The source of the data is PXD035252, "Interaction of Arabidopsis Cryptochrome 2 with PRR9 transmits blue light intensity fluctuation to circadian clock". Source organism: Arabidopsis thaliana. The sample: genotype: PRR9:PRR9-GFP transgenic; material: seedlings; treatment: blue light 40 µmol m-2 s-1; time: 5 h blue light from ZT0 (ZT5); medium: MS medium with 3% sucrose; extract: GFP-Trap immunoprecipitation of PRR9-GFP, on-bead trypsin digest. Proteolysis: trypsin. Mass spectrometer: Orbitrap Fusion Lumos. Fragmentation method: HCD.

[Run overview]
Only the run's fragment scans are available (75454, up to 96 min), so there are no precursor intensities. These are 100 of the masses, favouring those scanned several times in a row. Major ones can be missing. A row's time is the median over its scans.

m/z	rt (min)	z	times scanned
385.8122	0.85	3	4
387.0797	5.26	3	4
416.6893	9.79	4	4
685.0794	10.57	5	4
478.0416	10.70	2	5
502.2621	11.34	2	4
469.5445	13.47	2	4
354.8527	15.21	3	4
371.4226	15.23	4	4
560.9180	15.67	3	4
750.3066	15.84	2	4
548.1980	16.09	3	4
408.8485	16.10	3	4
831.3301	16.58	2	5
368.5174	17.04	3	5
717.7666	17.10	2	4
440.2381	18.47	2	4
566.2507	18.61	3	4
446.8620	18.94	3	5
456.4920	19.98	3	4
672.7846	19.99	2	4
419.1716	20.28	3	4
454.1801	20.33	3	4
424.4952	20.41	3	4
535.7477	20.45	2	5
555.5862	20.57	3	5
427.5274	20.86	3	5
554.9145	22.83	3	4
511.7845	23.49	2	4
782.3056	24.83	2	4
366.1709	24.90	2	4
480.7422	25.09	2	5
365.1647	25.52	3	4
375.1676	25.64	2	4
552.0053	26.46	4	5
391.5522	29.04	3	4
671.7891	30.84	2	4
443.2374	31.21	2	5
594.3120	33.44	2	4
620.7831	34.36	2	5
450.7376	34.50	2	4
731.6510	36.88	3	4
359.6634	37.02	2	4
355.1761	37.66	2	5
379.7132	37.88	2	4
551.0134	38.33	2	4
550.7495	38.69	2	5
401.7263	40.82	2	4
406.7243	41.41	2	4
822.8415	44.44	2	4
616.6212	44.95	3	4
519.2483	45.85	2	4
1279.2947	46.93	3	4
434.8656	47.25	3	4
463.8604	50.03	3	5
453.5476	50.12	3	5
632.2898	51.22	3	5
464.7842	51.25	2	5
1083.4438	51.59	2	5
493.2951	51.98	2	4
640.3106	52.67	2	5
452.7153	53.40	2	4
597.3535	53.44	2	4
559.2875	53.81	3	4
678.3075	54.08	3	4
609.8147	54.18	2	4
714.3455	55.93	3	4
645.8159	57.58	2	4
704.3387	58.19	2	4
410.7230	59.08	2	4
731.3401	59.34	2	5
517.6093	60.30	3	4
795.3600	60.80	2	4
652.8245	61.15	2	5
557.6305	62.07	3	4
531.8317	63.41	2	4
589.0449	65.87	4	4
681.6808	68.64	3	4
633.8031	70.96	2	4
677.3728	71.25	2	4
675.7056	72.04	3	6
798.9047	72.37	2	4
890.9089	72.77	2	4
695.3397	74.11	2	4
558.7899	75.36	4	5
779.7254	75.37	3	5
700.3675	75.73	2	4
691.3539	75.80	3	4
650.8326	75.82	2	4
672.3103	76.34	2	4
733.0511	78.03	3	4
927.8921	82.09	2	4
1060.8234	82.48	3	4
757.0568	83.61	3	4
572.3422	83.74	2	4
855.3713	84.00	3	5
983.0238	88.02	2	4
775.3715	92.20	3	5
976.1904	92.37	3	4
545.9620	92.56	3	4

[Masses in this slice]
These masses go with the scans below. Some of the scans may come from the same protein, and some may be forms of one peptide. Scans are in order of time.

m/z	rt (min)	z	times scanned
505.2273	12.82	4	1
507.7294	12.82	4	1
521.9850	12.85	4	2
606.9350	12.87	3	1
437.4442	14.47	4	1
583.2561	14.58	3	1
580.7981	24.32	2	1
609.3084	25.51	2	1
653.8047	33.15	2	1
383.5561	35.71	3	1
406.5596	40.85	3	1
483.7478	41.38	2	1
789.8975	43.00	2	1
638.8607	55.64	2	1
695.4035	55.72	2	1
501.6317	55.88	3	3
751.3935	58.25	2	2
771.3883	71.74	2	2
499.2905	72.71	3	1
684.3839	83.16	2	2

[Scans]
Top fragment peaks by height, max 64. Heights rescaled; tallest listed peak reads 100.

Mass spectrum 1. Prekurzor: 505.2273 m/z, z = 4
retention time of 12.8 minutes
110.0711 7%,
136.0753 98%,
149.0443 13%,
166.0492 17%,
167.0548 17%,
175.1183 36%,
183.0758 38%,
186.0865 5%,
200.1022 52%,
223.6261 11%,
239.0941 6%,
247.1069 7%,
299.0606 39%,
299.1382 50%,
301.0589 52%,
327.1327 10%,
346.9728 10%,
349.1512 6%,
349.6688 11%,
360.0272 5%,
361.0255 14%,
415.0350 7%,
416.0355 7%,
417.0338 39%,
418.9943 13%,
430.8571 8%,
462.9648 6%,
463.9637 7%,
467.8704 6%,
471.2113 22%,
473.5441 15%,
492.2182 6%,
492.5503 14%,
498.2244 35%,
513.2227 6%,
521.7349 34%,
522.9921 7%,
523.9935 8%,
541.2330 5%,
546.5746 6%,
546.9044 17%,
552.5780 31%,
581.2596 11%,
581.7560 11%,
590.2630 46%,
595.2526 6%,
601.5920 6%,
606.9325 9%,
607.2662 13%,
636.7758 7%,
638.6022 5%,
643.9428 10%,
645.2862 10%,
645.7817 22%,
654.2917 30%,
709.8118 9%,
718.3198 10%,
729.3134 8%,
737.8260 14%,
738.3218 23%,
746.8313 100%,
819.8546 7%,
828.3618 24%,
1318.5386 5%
Top hit: AQYYGQQHTGGEHDRDR - 0.99
From: Oleosin 18.5 kDa (At4g25140, P29525)
What each peak is: 175.1183 [y1], 223.6261 [y3++], 349.6688 [y5++], 471.2113 [y8++], 521.7349 [y9++], 590.2630 [y10++], 654.2917 [y11++], 718.3198 [y12++], 746.8313 [y13++], 498.2244 [y13+++], 828.3618 [y14++], 552.5780 [y14+++], 606.9325 [y15+++], 200.1022 [b2], 729.3134 [b13++], 513.2227 [y9-NH3++], 581.2596 [y10-H2O++], 581.7560 [y10-NH3++], 645.2862 [y11-H2O++], 645.7817 [y11-NH3++], 709.8118 [y12-NH3++], 737.8260 [y13-H2O++], 738.3218 [y13-NH3++], 819.8546 [y14-NH3++], 183.0758 [b2-NH3], 186.0865 [int(GQ)], 299.1382 [int(YY-CO)], 327.1327 [int(YY)], 349.1512 [int(YGQ)], 110.0711 [imm(H)], 136.0753 [imm(Y)], 607.2662 [y15+++ M+1]

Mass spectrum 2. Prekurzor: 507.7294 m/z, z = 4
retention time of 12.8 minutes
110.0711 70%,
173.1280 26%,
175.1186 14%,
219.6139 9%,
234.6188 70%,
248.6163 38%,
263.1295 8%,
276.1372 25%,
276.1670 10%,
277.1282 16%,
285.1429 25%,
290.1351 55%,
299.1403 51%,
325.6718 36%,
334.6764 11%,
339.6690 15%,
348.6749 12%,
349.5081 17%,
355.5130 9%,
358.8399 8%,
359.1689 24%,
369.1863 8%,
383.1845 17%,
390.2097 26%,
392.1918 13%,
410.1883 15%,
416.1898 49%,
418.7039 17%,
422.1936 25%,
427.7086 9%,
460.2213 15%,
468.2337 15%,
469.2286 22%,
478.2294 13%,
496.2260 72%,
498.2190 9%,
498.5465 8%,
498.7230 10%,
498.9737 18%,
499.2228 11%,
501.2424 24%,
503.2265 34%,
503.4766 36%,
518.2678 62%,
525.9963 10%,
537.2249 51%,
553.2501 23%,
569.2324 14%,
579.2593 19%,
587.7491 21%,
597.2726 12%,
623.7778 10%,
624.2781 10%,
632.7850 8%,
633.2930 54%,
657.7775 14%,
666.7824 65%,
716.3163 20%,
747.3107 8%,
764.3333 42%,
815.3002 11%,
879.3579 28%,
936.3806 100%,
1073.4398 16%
Top hit: SRDHTVSATHGDMDQNTR - 0.99
From: Eukaryotic initiation factor 4A-1 (EIF4A1, P41376) (or a close relative)
What each peak is: 175.1186 [y1], 276.1670 [y2], 390.2097 [y3], 518.2678 [y4], 633.2930 [y5], 764.3333 [y6], 879.3579 [y7], 936.3806 [y8], 1073.4398 [y9], 537.2249 [y9++], 587.7491 [y10++], 666.7824 [y12++], 716.3163 [y13++], 359.1689 [b3], 496.2260 [b4], 248.6163 [b4++], 597.2726 [b5], 299.1403 [b5++], 348.6749 [b6++], 392.1918 [b7++], 427.7086 [b8++], 478.2294 [b9++], 632.7850 [b12++], 422.1936 [b12+++], 501.2424 [y4-NH3], 747.3107 [y6-NH3], 657.7775 [y12-H2O++], 579.2593 [b5-H2O], 290.1351 [b5-H2O++], 339.6690 [b6-H2O++], 383.1845 [b7-H2O++], 418.7039 [b8-H2O++], 469.2286 [b9-H2O++], 623.7778 [b12-H2O++], 624.2781 [b12-NH3++], 468.2337 [a4], 503.2265 [prec-H2O++++], 503.4766 [prec-NH3++++], 110.0711 [imm(H)]

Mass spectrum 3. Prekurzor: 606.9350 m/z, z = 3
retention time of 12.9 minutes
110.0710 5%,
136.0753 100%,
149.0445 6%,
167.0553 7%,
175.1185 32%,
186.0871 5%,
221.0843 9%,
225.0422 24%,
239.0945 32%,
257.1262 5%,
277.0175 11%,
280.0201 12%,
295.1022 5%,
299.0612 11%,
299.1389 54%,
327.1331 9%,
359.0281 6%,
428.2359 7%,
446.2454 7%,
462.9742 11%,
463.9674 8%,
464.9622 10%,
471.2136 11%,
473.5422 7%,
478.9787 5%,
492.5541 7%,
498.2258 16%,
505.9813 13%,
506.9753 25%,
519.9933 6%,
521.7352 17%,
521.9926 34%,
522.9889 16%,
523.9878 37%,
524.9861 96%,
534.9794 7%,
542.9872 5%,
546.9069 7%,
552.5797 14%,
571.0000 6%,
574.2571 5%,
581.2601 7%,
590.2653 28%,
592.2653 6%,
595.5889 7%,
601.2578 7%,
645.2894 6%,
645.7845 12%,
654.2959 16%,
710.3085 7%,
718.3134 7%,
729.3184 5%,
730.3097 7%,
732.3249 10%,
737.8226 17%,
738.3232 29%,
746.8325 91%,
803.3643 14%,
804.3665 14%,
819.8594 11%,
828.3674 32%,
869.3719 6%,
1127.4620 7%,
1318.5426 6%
Relative to scan 1, this peptide measures about 199.10 Da lighter. Recurring here: scan 1's y8++, y9++, y10++, y11++, y13++, y13+++, y14++ and y14+++.
Top hit: YYGQQHTGGEHDRDR - 0.99
From: Oleosin 18.5 kDa (At4g25140, P29525)
What each peak is: 175.1185 [y1], 446.2454 [y3], 471.2136 [y8++], 521.7352 [y9++], 590.2653 [y10++], 654.2959 [y11++], 746.8325 [y13++], 498.2258 [y13+++], 828.3674 [y14++], 552.5797 [y14+++], 327.1331 [b2], 428.2359 [y3-H2O], 581.2601 [y10-H2O++], 645.2894 [y11-H2O++], 645.7845 [y11-NH3++], 737.8226 [y13-H2O++], 738.3232 [y13-NH3++], 819.8594 [y14-NH3++], 299.1389 [a2], 601.2578 [prec-NH3+++], 186.0871 [int(GQ)], 257.1262 [int(QQ)], 110.0710 [imm(H)], 136.0753 [imm(Y)]

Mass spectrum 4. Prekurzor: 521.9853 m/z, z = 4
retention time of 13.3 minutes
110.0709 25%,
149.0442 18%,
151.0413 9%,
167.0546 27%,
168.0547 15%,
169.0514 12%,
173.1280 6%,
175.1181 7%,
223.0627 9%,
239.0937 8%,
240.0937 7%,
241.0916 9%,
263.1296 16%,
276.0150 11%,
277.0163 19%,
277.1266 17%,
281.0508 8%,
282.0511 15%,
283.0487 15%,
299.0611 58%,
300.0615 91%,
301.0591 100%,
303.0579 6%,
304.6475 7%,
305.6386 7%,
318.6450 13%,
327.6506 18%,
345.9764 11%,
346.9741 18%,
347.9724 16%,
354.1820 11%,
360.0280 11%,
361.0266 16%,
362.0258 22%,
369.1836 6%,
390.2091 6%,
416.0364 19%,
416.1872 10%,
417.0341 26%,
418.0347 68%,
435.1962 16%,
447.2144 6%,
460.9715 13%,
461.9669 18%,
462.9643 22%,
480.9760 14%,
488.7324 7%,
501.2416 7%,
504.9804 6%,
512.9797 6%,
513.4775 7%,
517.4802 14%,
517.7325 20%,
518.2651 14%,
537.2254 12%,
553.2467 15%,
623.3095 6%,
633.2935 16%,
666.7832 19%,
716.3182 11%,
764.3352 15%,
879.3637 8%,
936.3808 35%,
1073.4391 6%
Compared with scan 2, this peptide measures about 57.02 Da heavier. Recurring here: that scan's y5, y6, y7, y8, y9, y9++, y12++ and y13++. Moved by the same mass, divided by the ion's charge: that scan's b3 to 416.1872, b4 to 553.2467, b4++ to 277.1266, b5++ to 327.6506.
Top hit: [+57.0215]-SRDHTVSATHGDMDQNTR - 0.60; or SRDH[+57.0215]TVSATHGDMDQNTR - 0.05
From: Eukaryotic initiation factor 4A-1 (EIF4A1, P41376) (or a close relative), if the peptide is right
What each peak is for the leading candidate: 175.1181 [y1], 390.2091 [y3], 518.2651 [y4], 633.2935 [y5], 764.3352 [y6], 879.3637 [y7], 936.3808 [y8], 1073.4391 [y9], 537.2254 [y9++], 666.7832 [y12++], 716.3182 [y13++], 416.1872 [b3], 553.2467 [b4], 277.1266 [b4++], 327.6506 [b5++], 501.2416 [y4-NH3], 318.6450 [b5-H2O++], 447.2144 [b8-H2O++], 517.4802 [prec-H2O++++], 517.7325 [prec-NH3++++], 110.0709 [imm(H)]

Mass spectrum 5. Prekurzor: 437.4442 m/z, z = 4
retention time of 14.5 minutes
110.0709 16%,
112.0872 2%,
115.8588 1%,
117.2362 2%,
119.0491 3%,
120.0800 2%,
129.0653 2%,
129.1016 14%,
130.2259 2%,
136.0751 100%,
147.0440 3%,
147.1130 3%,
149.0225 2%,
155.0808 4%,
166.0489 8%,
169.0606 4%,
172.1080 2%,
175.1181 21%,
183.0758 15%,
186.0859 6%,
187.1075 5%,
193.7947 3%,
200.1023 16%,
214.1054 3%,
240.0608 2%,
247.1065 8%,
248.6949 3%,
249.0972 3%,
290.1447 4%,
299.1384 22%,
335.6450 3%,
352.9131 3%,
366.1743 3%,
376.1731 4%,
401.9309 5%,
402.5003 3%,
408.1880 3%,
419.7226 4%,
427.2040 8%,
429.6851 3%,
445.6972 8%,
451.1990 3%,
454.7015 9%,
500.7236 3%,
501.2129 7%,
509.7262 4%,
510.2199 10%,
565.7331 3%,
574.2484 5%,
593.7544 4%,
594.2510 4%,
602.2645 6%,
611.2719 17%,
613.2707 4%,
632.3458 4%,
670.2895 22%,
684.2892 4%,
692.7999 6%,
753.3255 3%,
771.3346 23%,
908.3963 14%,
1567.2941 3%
Against scan 1, this peptide measures about 271.13 Da lighter. Shared peaks include scan 1's b2 and y1. Shifted by that mass, divided by the ion's charge: that scan's y5++ to 214.1054 (y3++ here), y8++ to 335.6450 (y6++ here), y10++ to 454.7015 (y8++ here), y13++ to 611.2719 (y11++ here), y14++ to 692.7999 (y12++ here).
Top hit: AQYYGQQHTGGEHDR - 0.99
From: Oleosin 18.5 kDa (At4g25140, P29525)
What each peak is: 175.1181 [y1], 290.1447 [y2], 427.2040 [y3], 214.1054 [y3++], 186.0859 [y4+++], 613.2707 [y5], 670.2895 [y6], 335.6450 [y6++], 771.3346 [y7], 908.3963 [y8], 454.7015 [y8++], 611.2719 [y11++], 692.7999 [y12++], 200.1023 [b2], 753.3255 [y7-H2O], 445.6972 [y8-H2O++], 509.7262 [y9-H2O++], 510.2199 [y9-NH3++], 574.2484 [y10-NH3++], 602.2645 [y11-H2O++], 684.2892 [y12-NH3++], 183.0758 [b2-NH3], 172.1080 [a2], 110.0709 [imm(H)], 112.0872 [imm(R-NH3)], 136.0751 [imm(Y)]

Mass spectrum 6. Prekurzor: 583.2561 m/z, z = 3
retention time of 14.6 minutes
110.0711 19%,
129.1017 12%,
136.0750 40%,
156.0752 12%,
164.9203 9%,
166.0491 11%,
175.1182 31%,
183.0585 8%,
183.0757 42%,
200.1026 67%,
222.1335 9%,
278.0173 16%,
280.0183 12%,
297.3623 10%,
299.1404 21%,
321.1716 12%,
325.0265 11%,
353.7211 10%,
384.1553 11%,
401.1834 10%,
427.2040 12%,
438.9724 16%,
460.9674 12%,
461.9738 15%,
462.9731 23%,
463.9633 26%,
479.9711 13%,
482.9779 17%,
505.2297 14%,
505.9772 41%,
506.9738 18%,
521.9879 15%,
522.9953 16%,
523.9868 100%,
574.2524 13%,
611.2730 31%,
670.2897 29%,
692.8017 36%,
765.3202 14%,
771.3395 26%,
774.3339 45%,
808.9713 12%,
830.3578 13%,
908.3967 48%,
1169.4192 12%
Top hit: AQYYGQQHTGGEHDR via the M+1 peak - 0.99
From: Oleosin 18.5 kDa (At4g25140, P29525)
What each peak is: 175.1182 [y1], 427.2040 [y3], 670.2897 [y6], 771.3395 [y7], 908.3967 [y8], 611.2730 [y11++], 692.8017 [y12++], 774.3339 [y13++], 200.1026 [b2], 574.2524 [y10-NH3++], 183.0757 [b2-NH3], 384.1553 [int(YYG)], 110.0711 [imm(H)], 136.0750 [imm(Y)]

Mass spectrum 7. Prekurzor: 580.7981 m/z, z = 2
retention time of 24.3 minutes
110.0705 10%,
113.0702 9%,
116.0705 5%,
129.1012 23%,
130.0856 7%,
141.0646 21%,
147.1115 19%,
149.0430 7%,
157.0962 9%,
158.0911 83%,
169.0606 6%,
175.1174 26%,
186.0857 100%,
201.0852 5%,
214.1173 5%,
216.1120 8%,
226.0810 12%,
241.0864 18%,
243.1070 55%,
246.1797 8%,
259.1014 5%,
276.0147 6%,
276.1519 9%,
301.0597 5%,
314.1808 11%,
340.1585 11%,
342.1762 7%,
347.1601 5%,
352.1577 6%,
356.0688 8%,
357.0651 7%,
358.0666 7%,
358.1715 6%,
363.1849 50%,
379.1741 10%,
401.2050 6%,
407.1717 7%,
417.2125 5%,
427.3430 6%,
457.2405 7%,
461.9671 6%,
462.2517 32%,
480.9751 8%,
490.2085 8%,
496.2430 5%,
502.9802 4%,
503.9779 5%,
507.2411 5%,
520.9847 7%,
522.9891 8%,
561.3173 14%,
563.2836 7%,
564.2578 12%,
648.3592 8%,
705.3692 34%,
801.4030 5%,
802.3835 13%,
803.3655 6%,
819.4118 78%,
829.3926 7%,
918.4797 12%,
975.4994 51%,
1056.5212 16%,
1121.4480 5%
Top hit: NAGVNGSVVSEK - 0.99
From: Chaperonin 60 subunit beta 1, chloroplastic (CPN60B1, P21240) (or a close relative)
What each peak is: 147.1115 [y1], 276.1519 [y2], 363.1849 [y3], 462.2517 [y4], 561.3173 [y5], 648.3592 [y6], 705.3692 [y7], 819.4118 [y8], 918.4797 [y9], 975.4994 [y10], 186.0857 [b2], 243.1070 [b3], 342.1762 [b4], 129.1012 [y1-H2O], 130.0856 [y1-NH3], 801.4030 [y8-H2O], 802.3835 [y8-NH3], 401.2050 [y8-H2O++], 169.0606 [b2-NH3], 226.0810 [b3-NH3], 158.0911 [a2], 314.1808 [a4], 157.0962 [int(GV)], 214.1173 [int(VN)], 259.1014 [int(NGS)], 358.1715 [int(VNGS)]

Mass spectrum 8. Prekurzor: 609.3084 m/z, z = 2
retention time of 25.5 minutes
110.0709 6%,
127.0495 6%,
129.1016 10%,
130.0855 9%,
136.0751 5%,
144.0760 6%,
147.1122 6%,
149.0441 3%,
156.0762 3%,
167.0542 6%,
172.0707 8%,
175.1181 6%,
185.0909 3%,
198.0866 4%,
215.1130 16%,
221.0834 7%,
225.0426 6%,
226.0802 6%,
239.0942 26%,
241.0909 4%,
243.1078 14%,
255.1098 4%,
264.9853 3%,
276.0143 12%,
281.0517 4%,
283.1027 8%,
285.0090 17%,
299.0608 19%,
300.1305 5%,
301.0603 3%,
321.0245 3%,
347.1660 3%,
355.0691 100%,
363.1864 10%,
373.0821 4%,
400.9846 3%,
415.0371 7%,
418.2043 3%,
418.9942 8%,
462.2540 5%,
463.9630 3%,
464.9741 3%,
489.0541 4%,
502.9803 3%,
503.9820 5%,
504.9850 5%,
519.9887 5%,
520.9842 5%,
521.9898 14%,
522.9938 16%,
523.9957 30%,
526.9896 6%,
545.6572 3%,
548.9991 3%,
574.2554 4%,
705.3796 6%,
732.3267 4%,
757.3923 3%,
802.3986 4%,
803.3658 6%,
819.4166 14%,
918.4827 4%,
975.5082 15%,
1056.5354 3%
Compared with scan 7, this peptide measures about 57.02 Da heavier. Shared peaks include that scan's y1, y3, y4, y7, y8, y9 and y10. Moved by the same mass: that scan's b2 to 243.1078, b3 to 300.1305.
Top hit: [+57.0215]-NAGVNGSVVSEK - 0.85
From: Chaperonin 60 subunit beta 1, chloroplastic (CPN60B1, P21240) (or a close relative)
What each peak is: 147.1122 [y1], 363.1864 [y3], 462.2540 [y4], 705.3796 [y7], 819.4166 [y8], 918.4827 [y9], 975.5082 [y10], 172.0707 [b1], 243.1078 [b2], 300.1305 [b3], 129.1016 [y1-H2O], 130.0855 [y1-NH3], 802.3986 [y8-NH3], 226.0802 [b2-NH3], 283.1027 [b3-NH3], 144.0760 [a1], 215.1130 [a2]

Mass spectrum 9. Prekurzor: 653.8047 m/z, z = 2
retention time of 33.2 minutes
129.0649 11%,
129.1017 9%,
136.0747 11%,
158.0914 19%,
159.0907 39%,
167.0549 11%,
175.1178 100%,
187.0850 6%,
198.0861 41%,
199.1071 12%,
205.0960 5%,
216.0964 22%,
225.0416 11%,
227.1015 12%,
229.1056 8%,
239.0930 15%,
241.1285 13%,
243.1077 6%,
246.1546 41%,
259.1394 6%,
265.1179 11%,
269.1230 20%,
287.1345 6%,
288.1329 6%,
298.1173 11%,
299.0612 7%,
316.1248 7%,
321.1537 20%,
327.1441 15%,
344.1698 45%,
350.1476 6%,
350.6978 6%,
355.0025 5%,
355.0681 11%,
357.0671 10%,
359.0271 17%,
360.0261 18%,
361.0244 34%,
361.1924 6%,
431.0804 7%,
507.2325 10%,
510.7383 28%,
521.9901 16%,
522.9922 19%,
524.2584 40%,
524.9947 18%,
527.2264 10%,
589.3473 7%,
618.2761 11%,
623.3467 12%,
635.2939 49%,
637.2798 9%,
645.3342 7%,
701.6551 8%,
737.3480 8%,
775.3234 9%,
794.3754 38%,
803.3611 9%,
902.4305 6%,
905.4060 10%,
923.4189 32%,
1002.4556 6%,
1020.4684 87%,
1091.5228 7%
Top hit: AGSAPEGTQFDAR - 0.99
From: Eukaryotic initiation factor 4A-1 (EIF4A1, P41376)
What each peak is: 175.1178 [y1], 246.1546 [y2], 737.3480 [y6], 794.3754 [y7], 923.4189 [y8], 1020.4684 [y9], 510.7383 [y9++], 618.2761 [y12++], 129.0649 [b2], 216.0964 [b3], 287.1345 [b4], 158.0914 [y1-NH3], 905.4060 [y8-H2O], 1002.4556 [y9-H2O], 198.0861 [b3-H2O], 269.1230 [b4-H2O], 259.1394 [a4], 199.1071 [int(PE-CO)], 227.1015 [int(PE)]

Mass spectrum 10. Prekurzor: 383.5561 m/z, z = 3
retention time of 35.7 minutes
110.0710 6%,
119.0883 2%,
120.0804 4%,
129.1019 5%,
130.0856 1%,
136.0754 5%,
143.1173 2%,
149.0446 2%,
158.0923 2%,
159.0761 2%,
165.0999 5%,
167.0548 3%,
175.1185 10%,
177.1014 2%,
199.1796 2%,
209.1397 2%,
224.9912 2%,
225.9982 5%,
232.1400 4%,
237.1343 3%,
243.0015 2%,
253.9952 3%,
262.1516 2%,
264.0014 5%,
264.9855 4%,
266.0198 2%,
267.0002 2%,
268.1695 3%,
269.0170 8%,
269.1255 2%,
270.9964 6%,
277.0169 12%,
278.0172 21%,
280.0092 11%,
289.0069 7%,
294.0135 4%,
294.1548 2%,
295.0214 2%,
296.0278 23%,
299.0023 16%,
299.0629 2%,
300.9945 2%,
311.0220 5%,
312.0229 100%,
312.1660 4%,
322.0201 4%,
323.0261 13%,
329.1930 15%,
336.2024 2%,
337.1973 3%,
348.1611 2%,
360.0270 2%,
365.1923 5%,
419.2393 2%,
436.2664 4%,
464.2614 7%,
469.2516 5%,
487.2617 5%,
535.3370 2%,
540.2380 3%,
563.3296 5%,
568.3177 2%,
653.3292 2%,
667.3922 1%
Top hit: AGVHVVVGTPGR - 0.99
From: Eukaryotic initiation factor 4A-1 (EIF4A1, P41376) (or a close relative)
What each peak is: 175.1185 [y1], 232.1400 [y2], 329.1930 [y3], 165.0999 [y3++], 487.2617 [y5], 365.1923 [b4], 464.2614 [b5], 563.3296 [b6], 158.0923 [y1-NH3], 312.1660 [y3-NH3], 469.2516 [y5-H2O], 568.3177 [y6-H2O], 667.3922 [y7-H2O], 337.1973 [a4], 436.2664 [a5], 535.3370 [a6], 110.0710 [imm(H)]

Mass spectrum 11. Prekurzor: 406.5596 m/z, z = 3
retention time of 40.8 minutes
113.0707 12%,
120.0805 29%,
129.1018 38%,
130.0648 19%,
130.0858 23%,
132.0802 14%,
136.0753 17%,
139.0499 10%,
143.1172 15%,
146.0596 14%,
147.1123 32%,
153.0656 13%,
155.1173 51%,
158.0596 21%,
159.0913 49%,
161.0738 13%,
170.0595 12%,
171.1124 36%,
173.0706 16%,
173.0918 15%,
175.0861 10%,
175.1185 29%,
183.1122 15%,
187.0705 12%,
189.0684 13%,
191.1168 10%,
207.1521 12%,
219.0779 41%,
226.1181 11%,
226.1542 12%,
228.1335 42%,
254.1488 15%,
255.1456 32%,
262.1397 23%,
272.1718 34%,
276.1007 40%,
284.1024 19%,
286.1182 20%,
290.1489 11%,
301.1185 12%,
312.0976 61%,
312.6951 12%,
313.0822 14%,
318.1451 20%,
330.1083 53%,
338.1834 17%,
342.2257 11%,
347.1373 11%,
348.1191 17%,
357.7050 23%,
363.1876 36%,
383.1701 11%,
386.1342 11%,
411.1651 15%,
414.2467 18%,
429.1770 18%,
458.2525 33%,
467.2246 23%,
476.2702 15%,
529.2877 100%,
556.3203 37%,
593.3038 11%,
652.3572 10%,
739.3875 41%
Top hit: [+57.0215]-RKVDWLTDK - 0.30; or RK[+57.0215]VDWLTDK - 0.20
From: Eukaryotic initiation factor 4A-1 (EIF4A1, P41376) (or a close relative), if the peptide is right
What each peak is for the leading candidate: 147.1123 [y1], 262.1397 [y2], 363.1876 [y3], 476.2702 [y4], 342.2257 [b2], 556.3203 [b4], 129.1018 [y1-H2O], 130.0858 [y1-NH3], 173.0918 [y3-H2O++], 159.0913 [imm(W)]

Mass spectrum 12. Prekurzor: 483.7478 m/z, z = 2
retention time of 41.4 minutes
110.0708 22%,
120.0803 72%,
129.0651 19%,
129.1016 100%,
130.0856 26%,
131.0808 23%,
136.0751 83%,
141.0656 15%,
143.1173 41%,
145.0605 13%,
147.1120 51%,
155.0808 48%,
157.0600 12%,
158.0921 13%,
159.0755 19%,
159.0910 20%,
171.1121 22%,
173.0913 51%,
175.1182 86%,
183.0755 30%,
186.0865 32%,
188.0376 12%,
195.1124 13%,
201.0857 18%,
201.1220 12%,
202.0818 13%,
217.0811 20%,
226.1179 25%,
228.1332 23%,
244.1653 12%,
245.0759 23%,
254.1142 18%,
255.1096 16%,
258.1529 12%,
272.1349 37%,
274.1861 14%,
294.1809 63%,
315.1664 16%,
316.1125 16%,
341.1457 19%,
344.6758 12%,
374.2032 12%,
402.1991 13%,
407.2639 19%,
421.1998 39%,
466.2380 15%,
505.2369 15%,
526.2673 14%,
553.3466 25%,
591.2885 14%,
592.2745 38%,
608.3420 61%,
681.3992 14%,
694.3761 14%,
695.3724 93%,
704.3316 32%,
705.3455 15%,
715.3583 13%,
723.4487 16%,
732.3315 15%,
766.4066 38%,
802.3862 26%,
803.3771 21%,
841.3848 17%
Top hit: EAASSNIFK - 0.99
From: Vesicle-fusing ATPase (NSF, Q9M0Y8)
What each peak is: 147.1120 [y1], 294.1809 [y2], 407.2639 [y3], 608.3420 [y5], 695.3724 [y6], 766.4066 [y7], 201.0857 [b2], 129.1016 [y1-H2O], 130.0856 [y1-NH3], 183.0755 [b2-H2O], 254.1142 [b3-H2O], 341.1457 [b4-H2O], 173.0913 [a2], 315.1664 [int(SNI)], 402.1991 [int(SSNI)], 120.0803 [imm(F)]

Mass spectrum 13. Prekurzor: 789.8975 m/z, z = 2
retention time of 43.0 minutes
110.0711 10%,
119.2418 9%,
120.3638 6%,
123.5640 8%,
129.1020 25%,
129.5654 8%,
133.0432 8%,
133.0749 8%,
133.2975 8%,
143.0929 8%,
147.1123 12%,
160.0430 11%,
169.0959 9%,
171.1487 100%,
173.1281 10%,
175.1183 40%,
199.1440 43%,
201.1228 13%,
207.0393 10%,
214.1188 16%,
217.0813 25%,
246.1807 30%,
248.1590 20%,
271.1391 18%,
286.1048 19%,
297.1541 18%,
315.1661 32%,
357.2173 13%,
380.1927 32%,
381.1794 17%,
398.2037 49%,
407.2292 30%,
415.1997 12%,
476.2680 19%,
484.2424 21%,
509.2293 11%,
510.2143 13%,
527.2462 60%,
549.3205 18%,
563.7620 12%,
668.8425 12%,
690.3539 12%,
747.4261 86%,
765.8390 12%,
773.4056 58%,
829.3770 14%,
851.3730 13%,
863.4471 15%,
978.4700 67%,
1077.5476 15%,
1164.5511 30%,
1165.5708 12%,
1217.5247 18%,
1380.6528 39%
Top hit: VVTDSVDENASTITK - 0.99
From: hypothetical protein (AT9943_LOCUS22411, A0A7G2FIW1)
What each peak is: 147.1123 [y1], 248.1590 [y2], 549.3205 [y5], 863.4471 [y8], 978.4700 [y9], 1077.5476 [y10], 1164.5511 [y11], 1380.6528 [y13], 199.1440 [b2], 129.1020 [y1-H2O], 484.2424 [b5-H2O], 171.1487 [a2]

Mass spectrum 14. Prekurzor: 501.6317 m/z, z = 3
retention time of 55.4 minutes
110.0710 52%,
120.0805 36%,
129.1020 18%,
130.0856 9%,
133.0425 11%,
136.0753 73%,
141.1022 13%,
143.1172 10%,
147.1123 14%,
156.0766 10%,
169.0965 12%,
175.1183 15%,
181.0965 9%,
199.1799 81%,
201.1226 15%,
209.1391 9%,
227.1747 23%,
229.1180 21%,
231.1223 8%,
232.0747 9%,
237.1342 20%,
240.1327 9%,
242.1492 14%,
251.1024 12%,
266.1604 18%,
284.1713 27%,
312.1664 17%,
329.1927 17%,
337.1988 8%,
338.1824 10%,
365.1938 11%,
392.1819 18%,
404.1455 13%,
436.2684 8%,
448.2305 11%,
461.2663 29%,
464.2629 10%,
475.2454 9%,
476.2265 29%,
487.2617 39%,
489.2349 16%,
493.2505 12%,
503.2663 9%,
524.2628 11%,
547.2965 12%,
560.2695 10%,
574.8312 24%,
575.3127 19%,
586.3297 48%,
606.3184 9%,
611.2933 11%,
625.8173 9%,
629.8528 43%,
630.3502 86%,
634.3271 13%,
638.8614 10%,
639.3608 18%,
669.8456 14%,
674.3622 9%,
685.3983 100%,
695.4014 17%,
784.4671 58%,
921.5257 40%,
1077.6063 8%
Relative to scan 10, the neutral mass is about 354.23 Da heavier. The peaks in common include scan 10's y1, y3 and y5.
Top hit: ILQAGVHVVVGTPGR - 0.99
From: Eukaryotic initiation factor 4A-1 (EIF4A1, P41376) (or a close relative)
What each peak is: 175.1183 [y1], 329.1927 [y3], 487.2617 [y5], 586.3297 [y6], 685.3983 [y7], 784.4671 [y8], 921.5257 [y9], 461.2663 [y9++], 1077.6063 [y11], 574.8312 [y12++], 638.8614 [y13++], 695.4014 [y14++], 227.1747 [b2], 312.1664 [y3-NH3], 629.8528 [y13-H2O++], 630.3502 [y13-NH3++], 199.1799 [a2], 209.1391 [int(VH-CO)], 237.1342 [int(VH)], 242.1492 [int(LQ)], 365.1938 [int(AGVH)], 110.0710 [imm(H)]

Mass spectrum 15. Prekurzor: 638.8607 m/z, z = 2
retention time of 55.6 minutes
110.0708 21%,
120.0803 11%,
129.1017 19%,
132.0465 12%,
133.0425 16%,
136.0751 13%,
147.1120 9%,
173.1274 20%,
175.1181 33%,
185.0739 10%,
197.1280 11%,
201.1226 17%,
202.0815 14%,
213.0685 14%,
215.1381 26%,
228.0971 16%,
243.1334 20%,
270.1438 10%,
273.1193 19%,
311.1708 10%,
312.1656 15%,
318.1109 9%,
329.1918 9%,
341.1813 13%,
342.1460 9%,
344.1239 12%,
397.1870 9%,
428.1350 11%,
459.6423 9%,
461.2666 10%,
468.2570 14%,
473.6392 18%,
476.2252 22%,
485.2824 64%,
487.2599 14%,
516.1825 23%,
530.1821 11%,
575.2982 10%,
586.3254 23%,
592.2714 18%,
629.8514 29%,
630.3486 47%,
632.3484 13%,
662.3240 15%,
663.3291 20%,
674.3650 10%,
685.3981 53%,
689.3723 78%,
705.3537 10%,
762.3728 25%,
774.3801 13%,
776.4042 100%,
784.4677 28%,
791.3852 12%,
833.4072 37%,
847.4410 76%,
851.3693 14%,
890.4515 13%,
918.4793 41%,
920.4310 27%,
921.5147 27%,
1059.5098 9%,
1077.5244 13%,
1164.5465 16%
Relative to scan 10, the neutral mass is about 128.06 Da heavier. Recurring here: scan 10's y1, y3 and y5.
Top hit: QAGVHVVVGTPGR - 0.99
From: Eukaryotic initiation factor 4A-1 (EIF4A1, P41376) (or a close relative)
What each peak is: 175.1181 [y1], 329.1918 [y3], 487.2599 [y5], 586.3254 [y6], 685.3981 [y7], 784.4677 [y8], 921.5147 [y9], 461.2666 [y9++], 312.1656 [y3-NH3], 476.2252 [b5-NH3], 575.2982 [b6-NH3], 674.3650 [b7-NH3], 629.8514 [prec-H2O++], 630.3486 [prec-NH3++], 110.0708 [imm(H)]

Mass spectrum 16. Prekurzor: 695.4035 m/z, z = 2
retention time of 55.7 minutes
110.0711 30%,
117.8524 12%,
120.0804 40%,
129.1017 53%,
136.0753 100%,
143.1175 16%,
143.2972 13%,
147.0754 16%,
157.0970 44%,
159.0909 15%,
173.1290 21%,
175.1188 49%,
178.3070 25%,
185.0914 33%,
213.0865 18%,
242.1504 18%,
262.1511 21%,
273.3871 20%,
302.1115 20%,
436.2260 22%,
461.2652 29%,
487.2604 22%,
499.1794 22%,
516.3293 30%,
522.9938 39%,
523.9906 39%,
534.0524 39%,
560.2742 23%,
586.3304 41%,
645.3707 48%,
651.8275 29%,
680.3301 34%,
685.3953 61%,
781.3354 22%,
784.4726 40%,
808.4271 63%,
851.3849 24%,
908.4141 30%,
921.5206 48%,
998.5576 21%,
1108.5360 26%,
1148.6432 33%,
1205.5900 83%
Against scan 14, the neutral mass is about 113.08 Da lighter. Recurring here: scan 14's y1, y5, y6, y7, y8, y9 and y9++.
Top hit: LQAGVHVVVGTPGR - 0.99
From: Eukaryotic initiation factor 4A-1 (EIF4A1, P41376) (or a close relative)
What each peak is: 175.1188 [y1], 487.2604 [y5], 586.3304 [y6], 685.3953 [y7], 784.4726 [y8], 921.5206 [y9], 461.2652 [y9++], 1148.6432 [y12], 242.1504 [b2], 110.0711 [imm(H)]

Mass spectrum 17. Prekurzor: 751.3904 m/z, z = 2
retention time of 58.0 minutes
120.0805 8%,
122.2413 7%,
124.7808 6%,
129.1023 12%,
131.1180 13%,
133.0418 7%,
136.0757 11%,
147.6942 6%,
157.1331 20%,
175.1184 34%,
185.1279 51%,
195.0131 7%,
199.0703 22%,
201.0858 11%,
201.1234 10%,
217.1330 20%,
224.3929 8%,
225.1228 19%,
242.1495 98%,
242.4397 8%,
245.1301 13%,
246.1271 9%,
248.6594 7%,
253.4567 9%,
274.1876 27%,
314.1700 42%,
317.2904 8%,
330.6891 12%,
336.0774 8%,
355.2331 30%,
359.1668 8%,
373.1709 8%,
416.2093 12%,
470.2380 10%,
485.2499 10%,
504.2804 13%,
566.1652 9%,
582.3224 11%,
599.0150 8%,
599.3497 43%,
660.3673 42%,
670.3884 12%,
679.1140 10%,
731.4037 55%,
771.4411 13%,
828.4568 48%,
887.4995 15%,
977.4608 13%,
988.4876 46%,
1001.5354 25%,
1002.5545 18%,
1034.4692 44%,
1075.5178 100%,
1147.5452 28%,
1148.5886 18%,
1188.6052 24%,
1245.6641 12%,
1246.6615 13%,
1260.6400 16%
Top hit: IAELSC[+57.0215]GTAPVEVR - 0.99
From: Chromatin modification-related protein EAF1 A (EAF1A, F4J7T3) (or a close relative)
What each peak is: 175.1184 [y1], 274.1876 [y2], 599.3497 [y5], 670.3884 [y6], 771.4411 [y7], 828.4568 [y8], 988.4876 [y9], 1075.5178 [y10], 1188.6052 [y11], 185.1279 [b2], 314.1700 [b3], 582.3224 [y5-NH3], 157.1331 [a2], 133.0418 [imm(C(cam))]
Probable second peptide in the scan: LQILGSDAAEAQASK [z=2] - 242.1495 [b2], 355.2331 [b3], 504.2804 [y5], 1034.4692 [y11], 1260.6400 [y13]

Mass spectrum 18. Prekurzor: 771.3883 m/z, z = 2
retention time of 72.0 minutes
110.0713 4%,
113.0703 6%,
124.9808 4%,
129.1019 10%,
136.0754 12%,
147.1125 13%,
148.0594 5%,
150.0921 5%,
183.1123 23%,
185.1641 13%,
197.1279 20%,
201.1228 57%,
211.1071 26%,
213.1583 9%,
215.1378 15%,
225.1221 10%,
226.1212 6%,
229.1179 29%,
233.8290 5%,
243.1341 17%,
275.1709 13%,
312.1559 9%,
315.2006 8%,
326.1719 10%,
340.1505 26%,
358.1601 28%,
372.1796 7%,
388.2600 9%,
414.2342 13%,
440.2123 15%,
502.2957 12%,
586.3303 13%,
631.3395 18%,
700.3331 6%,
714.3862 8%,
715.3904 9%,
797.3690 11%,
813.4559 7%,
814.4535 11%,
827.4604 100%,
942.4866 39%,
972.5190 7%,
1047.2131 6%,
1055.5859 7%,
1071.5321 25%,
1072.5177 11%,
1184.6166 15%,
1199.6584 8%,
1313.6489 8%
Top hit: EVELEDPVENIGAK - 0.99
From: Chaperonin 60 subunit beta 1, chloroplastic (CPN60B1, P21240) (or a close relative)
What each peak is: 147.1125 [y1], 275.1709 [y3], 502.2957 [y5], 631.3395 [y6], 827.4604 [y8], 414.2342 [y8++], 942.4866 [y9], 1071.5321 [y10], 1184.6166 [y11], 1313.6489 [y12], 229.1179 [b2], 358.1601 [b3], 129.1019 [y1-H2O], 211.1071 [b2-H2O], 340.1505 [b3-H2O], 201.1228 [a2], 197.1279 [int(PV)], 215.1378 [int(EL-CO)], 225.1221 [int(EL-H2O)], 243.1341 [int(EL)], 312.1559 [int(DPV)], 326.1719 [int(PVE)], 440.2123 [int(PVEN)]

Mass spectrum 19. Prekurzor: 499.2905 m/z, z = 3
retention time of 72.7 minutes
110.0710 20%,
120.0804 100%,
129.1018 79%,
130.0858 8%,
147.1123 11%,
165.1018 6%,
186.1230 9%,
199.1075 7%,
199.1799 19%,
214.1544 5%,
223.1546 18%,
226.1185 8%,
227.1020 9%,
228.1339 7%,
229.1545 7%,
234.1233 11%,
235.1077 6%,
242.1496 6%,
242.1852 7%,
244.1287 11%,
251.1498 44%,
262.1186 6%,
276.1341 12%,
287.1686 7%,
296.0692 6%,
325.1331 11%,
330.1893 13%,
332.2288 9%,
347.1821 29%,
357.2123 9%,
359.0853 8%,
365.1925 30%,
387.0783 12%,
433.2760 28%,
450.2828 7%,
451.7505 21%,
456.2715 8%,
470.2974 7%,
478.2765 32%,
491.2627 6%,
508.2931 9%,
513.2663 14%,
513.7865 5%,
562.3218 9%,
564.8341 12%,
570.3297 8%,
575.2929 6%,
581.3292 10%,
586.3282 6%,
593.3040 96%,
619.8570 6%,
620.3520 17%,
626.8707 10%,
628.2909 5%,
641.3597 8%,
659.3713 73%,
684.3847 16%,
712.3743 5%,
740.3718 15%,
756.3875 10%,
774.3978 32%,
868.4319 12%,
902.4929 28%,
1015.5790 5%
Top hit: KDLLDEALLRPGR - 0.90
From: Vesicle-fusing ATPase (NSF, Q9M0Y8)
What each peak is: 165.1018 [y3++], 456.2715 [y8++], 513.7865 [y9++], 570.3297 [y10++], 626.8707 [y11++], 684.3847 [y12++], 244.1287 [b2], 357.2123 [b3], 470.2974 [b4], 226.1185 [b2-H2O], 227.1020 [b2-NH3]
Probable second peptide in the scan: HLNLDFQLIKDPETGKK [z=4] - 147.1123 [y1], 251.1498 [b2], 332.2288 [y3], 365.1925 [b3], 433.2760 [y4], 478.2765 [b4], 562.3218 [y5], 593.3040 [b5], 659.3713 [y6], 740.3718 [b6], 774.3978 [y7], 868.4319 [b7], 902.4929 [y8], 1015.5790 [y9]

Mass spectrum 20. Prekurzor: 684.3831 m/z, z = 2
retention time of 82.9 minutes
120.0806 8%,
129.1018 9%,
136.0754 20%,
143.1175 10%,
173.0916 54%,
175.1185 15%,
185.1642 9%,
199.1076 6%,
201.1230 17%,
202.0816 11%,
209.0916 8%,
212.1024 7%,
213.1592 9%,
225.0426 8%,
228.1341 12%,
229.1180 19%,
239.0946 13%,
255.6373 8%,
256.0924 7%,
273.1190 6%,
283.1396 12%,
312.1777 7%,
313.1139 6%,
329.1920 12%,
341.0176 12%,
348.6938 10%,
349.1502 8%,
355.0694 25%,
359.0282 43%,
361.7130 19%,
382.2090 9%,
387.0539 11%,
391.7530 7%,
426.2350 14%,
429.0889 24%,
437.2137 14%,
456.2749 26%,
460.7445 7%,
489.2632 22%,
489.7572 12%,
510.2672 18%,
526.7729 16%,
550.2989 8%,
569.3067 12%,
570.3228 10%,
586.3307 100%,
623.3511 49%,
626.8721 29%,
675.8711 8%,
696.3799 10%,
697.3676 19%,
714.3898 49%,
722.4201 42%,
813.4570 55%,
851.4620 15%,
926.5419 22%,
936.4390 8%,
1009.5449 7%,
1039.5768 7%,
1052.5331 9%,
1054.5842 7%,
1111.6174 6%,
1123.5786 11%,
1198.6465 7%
Against scan 19, the neutral mass is about 128.10 Da lighter. The peaks in common include that scan's y8++ and y11++. Shifted by that mass: that scan's b3 to 229.1180 (b2 here).
Top hit: DLLDEALLRPGR - 0.90
From: Vesicle-fusing ATPase (NSF, Q9M0Y8)
What each peak is: 175.1185 [y1], 329.1920 [y3], 391.7530 [y7++], 456.2749 [y8++], 626.8721 [y11++], 229.1180 [b2], 1039.5768 [b9], 1009.5449 [y9-NH3], 201.1230 [a2], 675.8711 [prec-NH3++]

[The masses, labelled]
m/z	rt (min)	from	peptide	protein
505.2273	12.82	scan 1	AQYYGQQHTGGEHDRDR	At4g25140
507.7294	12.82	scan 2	SRDHTVSATHGDMDQNTR	EIF4A1 (or a close relative)
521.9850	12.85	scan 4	[+57.0215]-SRDHTVSATHGDMDQNTR (uncertain)	EIF4A1 (or a close relative), if the peptide is right
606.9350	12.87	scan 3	YYGQQHTGGEHDRDR	At4g25140
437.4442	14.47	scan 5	AQYYGQQHTGGEHDR	At4g25140
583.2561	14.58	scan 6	AQYYGQQHTGGEHDR via the M+1 peak	At4g25140
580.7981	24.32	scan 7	NAGVNGSVVSEK	CPN60B1 (or a close relative)
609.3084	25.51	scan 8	[+57.0215]-NAGVNGSVVSEK	CPN60B1 (or a close relative)
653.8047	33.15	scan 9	AGSAPEGTQFDAR	EIF4A1
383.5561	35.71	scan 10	AGVHVVVGTPGR	EIF4A1 (or a close relative)
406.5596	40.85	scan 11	[+57.0215]-RKVDWLTDK (only a guess)	EIF4A1 (or a close relative), if the peptide is right
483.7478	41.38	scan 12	EAASSNIFK	NSF
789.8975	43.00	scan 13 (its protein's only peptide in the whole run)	VVTDSVDENASTITK	hypothetical protein (A0A7G2FIW1) (rests on one peptide)
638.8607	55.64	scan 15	QAGVHVVVGTPGR	EIF4A1 (or a close relative)
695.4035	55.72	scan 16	LQAGVHVVVGTPGR	EIF4A1 (or a close relative)
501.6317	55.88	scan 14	ILQAGVHVVVGTPGR	EIF4A1 (or a close relative)
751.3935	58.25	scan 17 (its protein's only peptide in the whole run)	IAELSC[+57.0215]GTAPVEVR	EAF1A (or a close relative) (rests on one peptide)
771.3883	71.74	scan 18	EVELEDPVENIGAK	CPN60B1 (or a close relative)
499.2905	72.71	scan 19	KDLLDEALLRPGR	NSF
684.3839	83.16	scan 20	DLLDEALLRPGR	NSF

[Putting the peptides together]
- Scans 1, 3, 5 and 6: 3 peptides of Oleosin 18.5 kDa (At4g25140, P29525). These scans cover residues 149-165 of its 173 residues.
- Scans 2, 9, 10, 14, 15 and 16: 6 peptides of Eukaryotic initiation factor 4A-1 (EIF4A1, P41376). These scans cover residues 2-14, 153-167 and 300-317 of its 412 residues. 5 of the peptides could also come from a close relative. Scans 4 and 11 may belong here too.
- Scans 7, 8 and 18: 2 peptides of Chaperonin 60 subunit beta 1, chloroplastic (CPN60B1, P21240). These scans cover residues 114-127 and 513-524 of its 600 residues. Each could also come from a close relative.
- Scans 12, 19 and 20: 3 peptides of Vesicle-fusing ATPase (NSF, Q9M0Y8). These scans cover residues 198-206 and 373-385 of its 742 residues.